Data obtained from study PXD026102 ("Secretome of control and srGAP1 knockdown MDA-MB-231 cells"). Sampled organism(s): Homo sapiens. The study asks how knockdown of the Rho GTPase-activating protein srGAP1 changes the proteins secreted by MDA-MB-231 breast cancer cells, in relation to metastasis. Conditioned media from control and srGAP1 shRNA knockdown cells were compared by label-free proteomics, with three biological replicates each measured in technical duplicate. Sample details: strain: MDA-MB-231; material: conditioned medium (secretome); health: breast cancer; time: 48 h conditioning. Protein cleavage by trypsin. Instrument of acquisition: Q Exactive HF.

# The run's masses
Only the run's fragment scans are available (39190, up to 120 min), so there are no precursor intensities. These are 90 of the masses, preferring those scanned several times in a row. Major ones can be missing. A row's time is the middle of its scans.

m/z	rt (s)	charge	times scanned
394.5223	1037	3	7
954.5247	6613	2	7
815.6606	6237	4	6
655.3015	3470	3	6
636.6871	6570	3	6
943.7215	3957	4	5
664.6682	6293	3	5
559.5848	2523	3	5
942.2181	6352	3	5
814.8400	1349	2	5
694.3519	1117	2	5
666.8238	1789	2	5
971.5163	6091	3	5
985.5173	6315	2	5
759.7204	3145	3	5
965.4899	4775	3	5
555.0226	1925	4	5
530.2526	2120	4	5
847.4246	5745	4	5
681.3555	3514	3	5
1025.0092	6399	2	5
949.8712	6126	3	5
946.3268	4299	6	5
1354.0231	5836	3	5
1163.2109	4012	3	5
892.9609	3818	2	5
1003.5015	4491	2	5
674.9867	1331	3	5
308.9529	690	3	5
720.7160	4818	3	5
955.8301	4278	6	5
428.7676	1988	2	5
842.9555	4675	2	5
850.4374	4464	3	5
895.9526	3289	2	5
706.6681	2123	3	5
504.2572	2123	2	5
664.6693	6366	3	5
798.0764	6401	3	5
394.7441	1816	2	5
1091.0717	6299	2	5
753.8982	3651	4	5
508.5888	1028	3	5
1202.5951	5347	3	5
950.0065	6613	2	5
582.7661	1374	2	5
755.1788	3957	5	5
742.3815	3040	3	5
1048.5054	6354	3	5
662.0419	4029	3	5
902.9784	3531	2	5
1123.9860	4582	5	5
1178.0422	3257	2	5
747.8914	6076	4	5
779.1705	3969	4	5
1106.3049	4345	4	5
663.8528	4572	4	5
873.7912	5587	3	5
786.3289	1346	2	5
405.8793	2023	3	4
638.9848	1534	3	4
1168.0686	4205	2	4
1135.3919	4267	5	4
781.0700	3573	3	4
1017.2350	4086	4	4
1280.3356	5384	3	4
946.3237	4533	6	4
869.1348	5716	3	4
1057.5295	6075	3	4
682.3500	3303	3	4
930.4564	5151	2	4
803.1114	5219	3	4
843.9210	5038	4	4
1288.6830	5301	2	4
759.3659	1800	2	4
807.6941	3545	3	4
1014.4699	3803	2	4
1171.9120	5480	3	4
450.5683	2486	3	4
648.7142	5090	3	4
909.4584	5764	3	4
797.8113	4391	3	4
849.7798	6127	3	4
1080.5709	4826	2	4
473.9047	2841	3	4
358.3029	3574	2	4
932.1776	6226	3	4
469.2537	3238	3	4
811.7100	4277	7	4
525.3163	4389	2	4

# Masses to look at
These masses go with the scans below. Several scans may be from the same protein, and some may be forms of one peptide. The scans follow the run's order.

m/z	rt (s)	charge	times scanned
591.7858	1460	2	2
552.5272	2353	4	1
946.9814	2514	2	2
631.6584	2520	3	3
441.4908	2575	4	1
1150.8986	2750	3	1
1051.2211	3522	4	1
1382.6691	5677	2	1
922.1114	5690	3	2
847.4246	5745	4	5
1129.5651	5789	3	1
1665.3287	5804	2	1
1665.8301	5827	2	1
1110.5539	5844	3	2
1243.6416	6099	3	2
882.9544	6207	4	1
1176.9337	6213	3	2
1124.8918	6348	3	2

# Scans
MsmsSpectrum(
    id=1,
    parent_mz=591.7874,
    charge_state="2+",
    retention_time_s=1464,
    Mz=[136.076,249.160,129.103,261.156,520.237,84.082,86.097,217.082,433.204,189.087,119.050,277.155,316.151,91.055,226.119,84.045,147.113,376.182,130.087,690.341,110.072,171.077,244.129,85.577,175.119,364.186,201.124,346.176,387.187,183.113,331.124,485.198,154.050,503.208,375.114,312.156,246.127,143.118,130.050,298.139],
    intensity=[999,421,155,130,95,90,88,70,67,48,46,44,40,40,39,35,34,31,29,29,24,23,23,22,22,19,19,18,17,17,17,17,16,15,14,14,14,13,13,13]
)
Best hit: YLSEVASGDNK (prob. 99%)
Matched peaks:
84.045: immonium E-H2O
84.082: immonium K-NH3
86.097: immonium L/I
129.103: y(1)-H2O
130.087: y(1)-NH3
136.076: immonium Y
147.113: y(1)
183.113: internal-LS-H2O
189.087: internal-SE-CO
201.124: internal-LS
217.082: internal-SE
244.129: y(2)-NH3
249.160: a(2)
261.156: y(2)
277.155: b(2)
298.139: internal-SEV-H2O
316.151: internal-SEV
331.124: internal-ASGD
346.176: b(3)-H2O
364.186: b(3)
376.182: y(3)
387.187: internal-SEVA
433.204: y(4)
503.208: y(5)-NH3
520.237: y(5)
690.341: y(7)

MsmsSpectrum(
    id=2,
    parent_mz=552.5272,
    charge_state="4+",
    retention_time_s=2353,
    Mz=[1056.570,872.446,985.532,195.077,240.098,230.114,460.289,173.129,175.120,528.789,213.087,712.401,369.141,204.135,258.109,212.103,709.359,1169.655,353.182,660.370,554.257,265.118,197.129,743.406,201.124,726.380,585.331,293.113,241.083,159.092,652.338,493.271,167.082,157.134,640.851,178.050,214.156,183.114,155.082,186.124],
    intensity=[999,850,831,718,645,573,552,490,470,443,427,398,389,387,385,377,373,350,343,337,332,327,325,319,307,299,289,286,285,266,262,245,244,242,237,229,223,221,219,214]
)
Best hit: no reliable match

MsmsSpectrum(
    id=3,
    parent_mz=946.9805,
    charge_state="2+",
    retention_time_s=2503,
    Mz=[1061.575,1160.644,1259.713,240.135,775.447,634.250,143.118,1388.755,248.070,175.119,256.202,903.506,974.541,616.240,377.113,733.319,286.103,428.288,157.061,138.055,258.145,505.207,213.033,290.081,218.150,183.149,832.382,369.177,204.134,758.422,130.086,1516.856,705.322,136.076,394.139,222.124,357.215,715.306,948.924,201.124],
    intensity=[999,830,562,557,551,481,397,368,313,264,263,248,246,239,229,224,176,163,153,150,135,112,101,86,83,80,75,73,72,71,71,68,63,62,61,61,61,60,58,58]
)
Best hit: SC[Carbamidomethyl]EKEVVSAQPATFLAR (prob. 99%)
Matched peaks:
175.119: y(1)
240.135: internal-EK-H2O
248.070: b(2)
258.145: internal-EK
290.081: internal-C[Carbamidomethyl]E
357.215: internal-KEV
377.113: b(3)
505.207: b(4)
616.240: b(5)-H2O
634.250: b(5)
705.322: a(6)
715.306: b(6)-H2O
733.319: b(6)
758.422: y(7)-NH3
775.447: y(7)
832.382: b(7)
903.506: y(8)
974.541: y(9)
1061.575: y(10)
1160.644: y(11)
1259.713: y(12)
1388.755: y(13)
1516.856: y(14)

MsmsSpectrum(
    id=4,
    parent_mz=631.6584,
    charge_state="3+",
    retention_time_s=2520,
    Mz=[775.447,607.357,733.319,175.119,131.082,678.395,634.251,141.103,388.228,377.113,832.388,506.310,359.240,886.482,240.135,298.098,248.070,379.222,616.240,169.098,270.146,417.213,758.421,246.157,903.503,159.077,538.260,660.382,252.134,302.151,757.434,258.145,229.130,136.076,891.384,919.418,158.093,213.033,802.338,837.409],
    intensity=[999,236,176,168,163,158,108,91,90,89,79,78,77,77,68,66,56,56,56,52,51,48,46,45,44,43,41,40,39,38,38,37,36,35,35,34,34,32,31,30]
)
The same neutral mass as scan 3, in a different charge state and at about the same time. Recurring here: that scan's b(2), b(3), b(5), b(6), b(7), y(1), y(7) and y(8).
Best hit: SC[Carbamidomethyl]EKEVVSAQPATFLAR (prob. 99%)
Matched peaks:
131.082: internal-SA-CO
141.103: internal-PA-CO
158.093: y(1)-NH3
159.077: internal-SA
169.098: internal-PA
175.119: y(1)
229.130: y(2)-NH3
240.135: internal-EK-H2O
246.157: y(2)
248.070: b(2)
252.134: internal-PAT-H2O
258.145: internal-EK
270.146: internal-PAT
359.240: y(3)
377.113: b(3)
379.222: y(7)-H2O++
388.228: y(7)++
417.213: internal-PATF
506.310: y(4)
607.357: y(5)
616.240: b(5)-H2O
634.251: b(5)
660.382: y(6)-H2O
678.395: y(6)
733.319: b(6)
757.434: y(7)-H2O
758.421: y(7)-NH3
775.447: y(7)
832.388: b(7)
886.482: y(8)-NH3
903.503: y(8)
919.418: b(8)

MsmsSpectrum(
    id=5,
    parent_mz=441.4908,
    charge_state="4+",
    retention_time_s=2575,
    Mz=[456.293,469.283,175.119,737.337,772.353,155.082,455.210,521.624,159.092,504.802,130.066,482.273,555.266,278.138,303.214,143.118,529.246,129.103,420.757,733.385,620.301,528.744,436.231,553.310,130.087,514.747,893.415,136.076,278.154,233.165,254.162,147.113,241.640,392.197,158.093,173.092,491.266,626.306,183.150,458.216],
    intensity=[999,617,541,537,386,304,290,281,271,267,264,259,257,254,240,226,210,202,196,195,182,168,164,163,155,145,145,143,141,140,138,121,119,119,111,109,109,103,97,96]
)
Best hit: EAPRWDAPLRDPALR (prob. 90%)
Matched peaks:
158.093: y(1)-NH3
159.092: immonium W
173.092: a(2)
175.119: y(1)
254.162: internal-PR
420.757: y(7)++
436.231: b(4)-H2O
456.293: y(4)
458.216: internal-RWD
469.283: y(8)++
482.273: internal-PLRD
504.802: y(9)++
521.624: y(13)+++
553.310: y(5)-H2O
555.266: internal-PRWD
626.306: internal-PRWDA
737.337: b(6)-H2O

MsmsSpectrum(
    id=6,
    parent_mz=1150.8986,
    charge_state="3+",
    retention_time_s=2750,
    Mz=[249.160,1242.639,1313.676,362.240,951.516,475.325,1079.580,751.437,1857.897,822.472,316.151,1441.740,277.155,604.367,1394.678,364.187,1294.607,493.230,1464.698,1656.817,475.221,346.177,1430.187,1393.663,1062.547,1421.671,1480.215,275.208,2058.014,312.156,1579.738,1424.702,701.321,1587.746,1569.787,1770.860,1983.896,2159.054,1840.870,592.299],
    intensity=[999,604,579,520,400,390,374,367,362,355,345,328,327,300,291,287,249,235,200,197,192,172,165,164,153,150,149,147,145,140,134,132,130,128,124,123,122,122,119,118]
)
Best hit: YLSEVASGDNKQTTVSNSQQAYQEAFEISKK (prob. 99%)
Matched peaks:
249.160: a(2)
275.208: y(2)
277.155: b(2)
316.151: internal-SEV
346.177: b(3)-H2O
362.240: y(3)
364.187: b(3)
475.221: b(4)-H2O
475.325: y(4)
493.230: b(4)
592.299: b(5)
604.367: y(5)
751.437: y(6)
822.472: y(7)
951.516: y(8)
1062.547: y(9)-NH3
1079.580: y(9)
1242.639: y(10)
1313.676: y(11)
1393.663: b(13)
1394.678: y(25)++
1421.671: y(26)-NH3++
1424.702: y(12)-NH3
1430.187: y(26)++
1441.740: y(12)
1569.787: y(13)
1579.738: b(29)-H2O++
1656.817: y(14)
1770.860: y(15)
1840.870: y(16)-NH3
1857.897: y(16)
2058.014: y(18)
2159.054: y(19)

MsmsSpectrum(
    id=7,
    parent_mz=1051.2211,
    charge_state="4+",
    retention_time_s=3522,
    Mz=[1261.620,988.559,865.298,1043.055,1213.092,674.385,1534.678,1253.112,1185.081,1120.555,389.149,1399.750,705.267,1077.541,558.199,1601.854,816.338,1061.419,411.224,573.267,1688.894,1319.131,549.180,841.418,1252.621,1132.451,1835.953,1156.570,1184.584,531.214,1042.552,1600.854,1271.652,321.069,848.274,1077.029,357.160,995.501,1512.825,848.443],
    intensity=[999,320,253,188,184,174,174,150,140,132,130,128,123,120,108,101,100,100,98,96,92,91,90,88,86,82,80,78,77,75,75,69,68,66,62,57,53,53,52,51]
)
Best hit: C[Carbamidomethyl]PDGQFC[Carbamidomethyl]PVAC[Carbamidomethyl]C[Carbamidomethyl]LDPGGASYSC[Carbamidomethyl]C[Carbamidomethyl]RPLLDKWPTTLSR (prob. 90%)
Matched peaks:
321.069: internal-C[Carbamidomethyl]C[Carbamidomethyl]
357.160: internal-C[Carbamidomethyl]PV
389.149: internal-C[Carbamidomethyl]LD
549.180: internal-C[Carbamidomethyl]C[Carbamidomethyl]LD
558.199: b(5)
674.385: y(6)
705.267: b(6)
841.418: y(22)+++
848.274: b(7)-NH3
865.298: b(7)
988.559: y(8)
995.501: y(16)++
1061.419: b(9)
1077.029: y(17)++
1120.555: y(18)++
1132.451: b(10)
1184.584: y(20)++
1185.081: y(20)++ 13C
1213.092: y(21)++
1252.621: y(22)-H2O++
1253.112: y(22)-NH3++
1261.620: y(22)++
1319.131: y(23)++

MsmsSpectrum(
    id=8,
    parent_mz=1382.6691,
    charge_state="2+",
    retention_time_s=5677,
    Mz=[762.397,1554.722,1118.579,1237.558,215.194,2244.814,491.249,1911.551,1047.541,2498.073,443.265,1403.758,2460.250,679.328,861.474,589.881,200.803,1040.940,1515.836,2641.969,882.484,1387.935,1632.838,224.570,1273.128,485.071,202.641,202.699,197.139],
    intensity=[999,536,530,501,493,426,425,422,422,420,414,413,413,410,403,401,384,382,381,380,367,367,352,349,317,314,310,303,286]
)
Best hit: MQDLDEDATLTQLATAWVSLATGGEK (prob. 90%)
Matched peaks:
491.249: y(5)
762.397: y(8)
861.474: y(9)
1047.541: y(10)
1118.579: y(11)
1403.758: y(14)
1632.838: y(16)

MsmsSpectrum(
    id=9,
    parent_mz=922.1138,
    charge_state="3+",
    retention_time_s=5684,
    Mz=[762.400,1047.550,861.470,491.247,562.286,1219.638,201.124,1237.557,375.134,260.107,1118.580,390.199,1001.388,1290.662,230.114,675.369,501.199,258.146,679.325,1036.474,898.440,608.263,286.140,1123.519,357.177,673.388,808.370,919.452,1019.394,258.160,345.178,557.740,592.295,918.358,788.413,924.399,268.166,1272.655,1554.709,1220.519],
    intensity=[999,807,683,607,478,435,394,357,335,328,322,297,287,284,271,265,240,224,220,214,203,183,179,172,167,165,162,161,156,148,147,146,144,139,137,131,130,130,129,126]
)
The same neutral mass as scan 8, at another charge and at about the same time. Recurring here: scan 8's y(5), y(8), y(9), y(10) and y(11).
Best hit: MQDLDEDATLTQLATAWVSLATGGEK (prob. 90%)
Matched peaks:
201.124: internal-SL
230.114: internal-TQ
258.146: y(2)-H2O
260.107: b(2)
357.177: internal-QDL
375.134: b(3)
390.199: y(4)
491.247: y(5)
562.286: y(6)
675.369: y(7)
762.400: y(8)
861.470: y(9)
918.358: b(8)
1001.388: b(9)-H2O
1019.394: b(9)
1047.550: y(10)
1118.580: y(11)
1219.638: y(12)
1272.655: y(13)-H2O
1290.662: y(13)
Probable co-eluting peptide: NAADSYFSLLQGFINSLDESTQESK/3 at m/z 922.11, with y(5) 592.295, y(6) 679.325, y(7) 808.370, y(10) 1123.519, y(11) 1237.557

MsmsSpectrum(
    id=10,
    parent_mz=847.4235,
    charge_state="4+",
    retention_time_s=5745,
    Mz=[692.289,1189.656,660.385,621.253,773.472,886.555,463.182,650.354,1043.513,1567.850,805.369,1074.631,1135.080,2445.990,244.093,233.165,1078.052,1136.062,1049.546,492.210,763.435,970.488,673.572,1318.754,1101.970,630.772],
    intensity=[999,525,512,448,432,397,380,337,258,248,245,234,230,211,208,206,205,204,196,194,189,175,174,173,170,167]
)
Best hit: [Carbamidomethyl]-TAFDEAIAELDTLNEESYKDSTLIMQLLR (prob. 35%)
Matched peaks:
244.093: internal-NE
463.182: internal-AFDE
492.210: b(4)
621.253: b(5)
660.385: y(5)
692.289: b(6)
773.472: y(6)
805.369: b(7)
886.555: y(7)
970.488: y(16)++
1074.631: y(9)
1135.080: y(19)++
1189.656: y(10)
1567.850: y(13)

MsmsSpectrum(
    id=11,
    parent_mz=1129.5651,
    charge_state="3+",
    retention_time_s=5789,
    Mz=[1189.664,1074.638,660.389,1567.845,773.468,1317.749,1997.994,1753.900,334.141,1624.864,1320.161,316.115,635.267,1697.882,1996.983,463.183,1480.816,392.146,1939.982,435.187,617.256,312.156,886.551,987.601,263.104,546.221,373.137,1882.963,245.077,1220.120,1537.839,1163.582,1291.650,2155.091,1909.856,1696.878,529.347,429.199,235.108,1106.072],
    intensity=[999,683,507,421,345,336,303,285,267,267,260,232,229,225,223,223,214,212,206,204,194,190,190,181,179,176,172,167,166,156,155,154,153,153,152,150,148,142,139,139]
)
Best hit: TAFDEAIAELDTLNE[Carbamidomethyl]ESYKDSTLIMQLLR (prob. 35%) or TAFDEAIAELDTLNEE[Carbamidomethyl]SYKDSTLIMQLLR (prob. 35%)
Same sequence; the site is what is uncertain.
Matched peaks under the best match:
235.108: internal-FD-CO
245.077: internal-DE
263.104: internal-FD
316.115: internal-E[Carbamidomethyl]E
334.141: internal-AFD
392.146: internal-FDE
429.199: internal-DEAI
435.187: b(4)
463.183: internal-AFDE
529.347: y(4)
546.221: b(5)-H2O
617.256: b(6)-H2O
635.267: b(6)
660.389: y(5)
773.468: y(6)
886.551: y(7)
987.601: y(8)
1074.638: y(9)
1106.072: y(18)++
1163.582: y(19)++
1189.664: y(10)
1220.120: y(20)++
1317.749: y(11)
1320.161: y(22)++
1480.816: y(12)
1567.845: y(13)
1696.878: y(14)
1697.882: y(14) 13C
1882.963: y(15)
1996.983: y(16)
1997.994: y(16) 13C

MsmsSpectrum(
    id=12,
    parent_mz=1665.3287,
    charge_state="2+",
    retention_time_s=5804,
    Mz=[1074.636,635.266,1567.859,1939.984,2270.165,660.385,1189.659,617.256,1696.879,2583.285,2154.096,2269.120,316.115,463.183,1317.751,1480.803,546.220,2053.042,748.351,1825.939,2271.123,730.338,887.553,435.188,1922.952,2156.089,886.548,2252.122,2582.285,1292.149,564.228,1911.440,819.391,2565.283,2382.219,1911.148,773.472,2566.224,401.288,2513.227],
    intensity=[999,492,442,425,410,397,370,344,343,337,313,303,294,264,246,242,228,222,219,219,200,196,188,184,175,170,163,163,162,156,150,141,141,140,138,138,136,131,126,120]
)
Best hit: TAFDEAIAELDTLNEESYKDSTLIMQLLR (prob. 99%)
Matched peaks:
316.115: internal-DEA
401.288: y(3)
435.188: b(4)
463.183: internal-AFDE
546.220: b(5)-H2O
564.228: b(5)
617.256: b(6)-H2O
635.266: b(6)
660.385: y(5)
730.338: b(7)-H2O
748.351: b(7)
773.472: y(6)
819.391: b(8)
886.548: y(7)
1074.636: y(9)
1189.659: y(10)
1317.751: y(11)
1480.803: y(12)
1567.859: y(13)
1696.879: y(14)
1825.939: y(15)
1922.952: y(16)-NH3
1939.984: y(16)
2053.042: y(17)
2154.096: y(18)
2252.122: y(19)-NH3
2269.120: y(19)
2382.219: y(20)
2565.283: y(22)-NH3
2582.285: y(22)
2583.285: y(22) 13C

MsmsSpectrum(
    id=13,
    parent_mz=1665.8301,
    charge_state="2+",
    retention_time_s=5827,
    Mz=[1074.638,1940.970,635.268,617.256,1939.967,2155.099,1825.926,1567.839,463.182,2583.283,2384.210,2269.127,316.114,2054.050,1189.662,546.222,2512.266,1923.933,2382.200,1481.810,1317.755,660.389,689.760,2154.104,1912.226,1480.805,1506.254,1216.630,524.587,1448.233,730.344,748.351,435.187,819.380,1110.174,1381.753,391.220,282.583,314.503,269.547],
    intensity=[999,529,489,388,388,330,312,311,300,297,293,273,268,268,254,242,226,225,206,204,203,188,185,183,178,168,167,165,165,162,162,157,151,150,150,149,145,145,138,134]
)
Relative to scan 12, this peptide measures about 1.00 Da heavier. Shared peaks include that scan's b(8), y(5), y(9), y(10), y(11), y(12), y(13) and y(15). Shifted by that mass: that scan's y(16) to 1940.970, y(17) to 2054.050, y(18) to 2155.099, y(22) to 2583.283.
Best hit: TAFDEAIAELDTLN[Deamidated]EESYKDSTLIMQLLR (prob. 90%) or TAFDEAIAELDTLNEESYKDSTLIMQLLR with an M+1 precursor (prob. 5%)
Either deamidation, or the instrument picked a heavier isotope.
Matched peaks under the best match:
316.114: internal-DEA
435.187: b(4)
463.182: internal-AFDE
546.222: b(5)-H2O
617.256: b(6)-H2O
635.268: b(6)
660.389: y(5)
730.344: b(7)-H2O
748.351: b(7)
819.380: b(8)
1074.638: y(9)
1189.662: y(10)
1317.755: y(11)
1480.805: y(12)
1481.810: y(12) 13C
1506.254: y(26)++
1567.839: y(13)
1825.926: y(15)
1923.933: y(16)-NH3
1940.970: y(16)
2054.050: y(17)
2155.099: y(18)
2512.266: y(21)
2583.283: y(22)

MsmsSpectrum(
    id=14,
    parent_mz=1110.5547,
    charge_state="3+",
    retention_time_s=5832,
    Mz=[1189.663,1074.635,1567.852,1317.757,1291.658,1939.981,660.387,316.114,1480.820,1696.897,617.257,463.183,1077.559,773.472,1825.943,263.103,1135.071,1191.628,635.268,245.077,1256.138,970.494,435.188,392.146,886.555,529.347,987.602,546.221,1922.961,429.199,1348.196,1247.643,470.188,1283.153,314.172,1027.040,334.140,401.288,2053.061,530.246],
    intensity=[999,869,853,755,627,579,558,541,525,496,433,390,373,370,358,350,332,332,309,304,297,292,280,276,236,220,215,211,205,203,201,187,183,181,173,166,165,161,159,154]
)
Same neutral mass as scan 12, in a different charge state and at about the same time. Shared peaks include that scan's y(10), y(11), y(12), y(13), y(14), y(15), y(16) and y(17).
Best hit: TAFDEAIAELDTLNEESYKDSTLIMQLLR (prob. 99%)
Matched peaks:
245.077: internal-DE
263.103: internal-FD
314.172: internal-EAI
316.114: internal-DEA
334.140: internal-AFD
392.146: internal-FDE
401.288: y(3)
429.199: internal-DEAI
435.188: b(4)
463.183: internal-AFDE
529.347: y(4)
546.221: b(5)-H2O
617.257: b(6)-H2O
635.268: b(6)
660.387: y(5)
773.472: y(6)
886.555: y(7)
970.494: y(16)++
987.602: y(8)
1027.040: y(17)++
1074.635: y(9)
1077.559: y(18)++
1135.071: y(19)++
1189.663: y(10)
1256.138: y(21)++
1283.153: y(22)-NH3++
1291.658: y(22)++
1317.757: y(11)
1348.196: y(23)++
1480.820: y(12)
1567.852: y(13)
1696.897: y(14)
1825.943: y(15)
1922.961: y(16)-NH3
1939.981: y(16)
2053.061: y(17)

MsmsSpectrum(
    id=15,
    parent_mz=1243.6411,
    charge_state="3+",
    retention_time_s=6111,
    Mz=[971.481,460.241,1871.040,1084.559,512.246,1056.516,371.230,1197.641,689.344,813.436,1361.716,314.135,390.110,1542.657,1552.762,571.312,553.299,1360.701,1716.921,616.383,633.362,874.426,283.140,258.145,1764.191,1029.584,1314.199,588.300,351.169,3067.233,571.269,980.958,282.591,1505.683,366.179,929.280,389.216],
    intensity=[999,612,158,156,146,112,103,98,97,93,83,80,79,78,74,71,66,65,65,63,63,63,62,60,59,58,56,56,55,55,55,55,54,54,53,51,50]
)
Best hit: EKIEAELQDIC[Carbamidomethyl]NDVLELLDKYLIPNATQPESK (prob. 90%)
Matched peaks:
258.145: b(2)
283.140: internal-PNA
314.135: internal-PES
371.230: b(3)
390.110: internal-C[Carbamidomethyl]ND
460.241: y(4)
512.246: internal-PNATQ
553.299: b(5)-H2O
571.269: y(5)-NH3
571.312: b(5)
588.300: y(5)
689.344: y(6)
813.436: b(7)
874.426: y(8)
971.481: y(9)
1056.516: b(9)
1084.559: y(10)
1197.641: y(11)
1360.701: y(12)
1361.716: y(12) 13C
1716.921: y(15)

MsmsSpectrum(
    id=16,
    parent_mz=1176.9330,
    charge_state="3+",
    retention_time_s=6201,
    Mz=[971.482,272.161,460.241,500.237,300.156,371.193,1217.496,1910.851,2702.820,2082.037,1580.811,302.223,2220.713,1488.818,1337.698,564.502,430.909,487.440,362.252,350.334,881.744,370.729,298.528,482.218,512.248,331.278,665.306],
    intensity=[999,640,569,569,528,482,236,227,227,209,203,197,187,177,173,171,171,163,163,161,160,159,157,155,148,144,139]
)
Best hit: [Carbamidomethyl]-IEAELQDIC[Carbamidomethyl]NDVLELLDKYLIPNATQPESK (prob. 35%)
Matched peaks:
272.161: a(2)
300.156: b(2)
371.193: b(3)
460.241: y(4)
500.237: b(4)
512.248: internal-PNATQ
971.482: y(9)
1488.818: y(13)

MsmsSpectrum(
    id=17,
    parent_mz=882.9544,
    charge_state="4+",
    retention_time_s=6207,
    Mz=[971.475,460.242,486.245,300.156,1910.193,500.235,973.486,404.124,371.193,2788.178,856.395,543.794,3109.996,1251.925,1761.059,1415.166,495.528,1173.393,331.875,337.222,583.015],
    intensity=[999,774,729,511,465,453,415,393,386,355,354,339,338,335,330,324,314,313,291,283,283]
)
Best hit: [Carbamidomethyl]-IEAELQDIC[Carbamidomethyl]NDVLELLDKYLIPNATQPESK (prob. 40%)
Matched peaks:
300.156: b(2)
371.193: b(3)
460.242: y(4)
486.245: y(9)++
500.235: b(4)
856.395: b(7)
971.475: y(9)

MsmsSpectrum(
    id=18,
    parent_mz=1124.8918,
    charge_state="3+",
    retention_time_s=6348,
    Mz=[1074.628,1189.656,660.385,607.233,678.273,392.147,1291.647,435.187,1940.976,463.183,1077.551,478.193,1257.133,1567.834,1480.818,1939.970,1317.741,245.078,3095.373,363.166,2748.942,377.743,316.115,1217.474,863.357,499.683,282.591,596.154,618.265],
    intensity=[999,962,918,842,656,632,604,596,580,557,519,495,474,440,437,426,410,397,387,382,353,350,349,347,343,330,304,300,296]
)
Best hit: [Carbamyl]-TAFDEAIAELDTLNEESYKDSTLIMQLLR (prob. 40%)
Matched peaks:
245.078: internal-DE
316.115: internal-DEA
363.166: b(3)
392.147: internal-FDE
463.183: internal-AFDE
478.193: b(4)
607.233: b(5)
660.385: y(5)
678.273: b(6)
1074.628: y(9)
1077.551: y(18)++
1189.656: y(10)
1291.647: y(22)++
1317.741: y(11)
1480.818: y(12)
1567.834: y(13)
1939.970: y(16)
1940.976: y(16) 13C

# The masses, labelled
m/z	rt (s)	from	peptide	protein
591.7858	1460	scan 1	YLSEVASGDNK	YWHAB
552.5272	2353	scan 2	unknown	-
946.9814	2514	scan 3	SC[Carbamidomethyl]EKEVVSAQPATFLAR	GRN
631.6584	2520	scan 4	SC[Carbamidomethyl]EKEVVSAQPATFLAR	GRN
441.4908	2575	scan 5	EAPRWDAPLRDPALR	GRN
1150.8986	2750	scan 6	YLSEVASGDNKQTTVSNSQQAYQEAFEISKK	YWHAB
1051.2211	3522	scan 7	C[Carbamidomethyl]PDGQFC[Carbamidomethyl]PVAC[Carbamidomethyl]C[Carbamidomethyl]LDPGGASYSC[Carbamidomethyl]C[Carbamidomethyl]RPLLDKWPTTLSR	GRN
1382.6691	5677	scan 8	MQDLDEDATLTQLATAWVSLATGGEK	COPE
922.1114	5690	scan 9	MQDLDEDATLTQLATAWVSLATGGEK	COPE
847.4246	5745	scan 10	[Carbamidomethyl]-TAFDEAIAELDTLNEESYKDSTLIMQLLR (only a guess)	YWHAB, if the peptide is right
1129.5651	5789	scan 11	TAFDEAIAELDTLNE[Carbamidomethyl]ESYKDSTLIMQLLR (only a guess)	YWHAB, if the peptide is right
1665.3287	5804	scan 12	TAFDEAIAELDTLNEESYKDSTLIMQLLR	YWHAB
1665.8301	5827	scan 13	TAFDEAIAELDTLN[Deamidated]EESYKDSTLIMQLLR	YWHAB
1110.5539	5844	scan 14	TAFDEAIAELDTLNEESYKDSTLIMQLLR	YWHAB
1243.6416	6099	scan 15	EKIEAELQDIC[Carbamidomethyl]NDVLELLDKYLIPNATQPESK	YWHAB
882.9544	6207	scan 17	[Carbamidomethyl]-IEAELQDIC[Carbamidomethyl]NDVLELLDKYLIPNATQPESK (only a guess)	YWHAB, if the peptide is right
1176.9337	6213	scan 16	[Carbamidomethyl]-IEAELQDIC[Carbamidomethyl]NDVLELLDKYLIPNATQPESK (only a guess)	YWHAB, if the peptide is right
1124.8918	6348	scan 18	[Carbamyl]-TAFDEAIAELDTLNEESYKDSTLIMQLLR (only a guess)	YWHAB, if the peptide is right

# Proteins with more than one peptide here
- Scans 1, 6, 12, 13, 14 and 15: 4 peptides of 14-3-3 protein beta/alpha (YWHAB, P31946). These scans cover residues 86-117, 130-160 and 196-224 of its 246 residues. Scans 10, 11, 16, 17 and 18 may belong here too.
- Scans 3, 4, 5 and 7: 3 peptides of Progranulin (GRN, P28799). These scans cover residues 20-55, 494-510 and 576-590 of its 593 residues.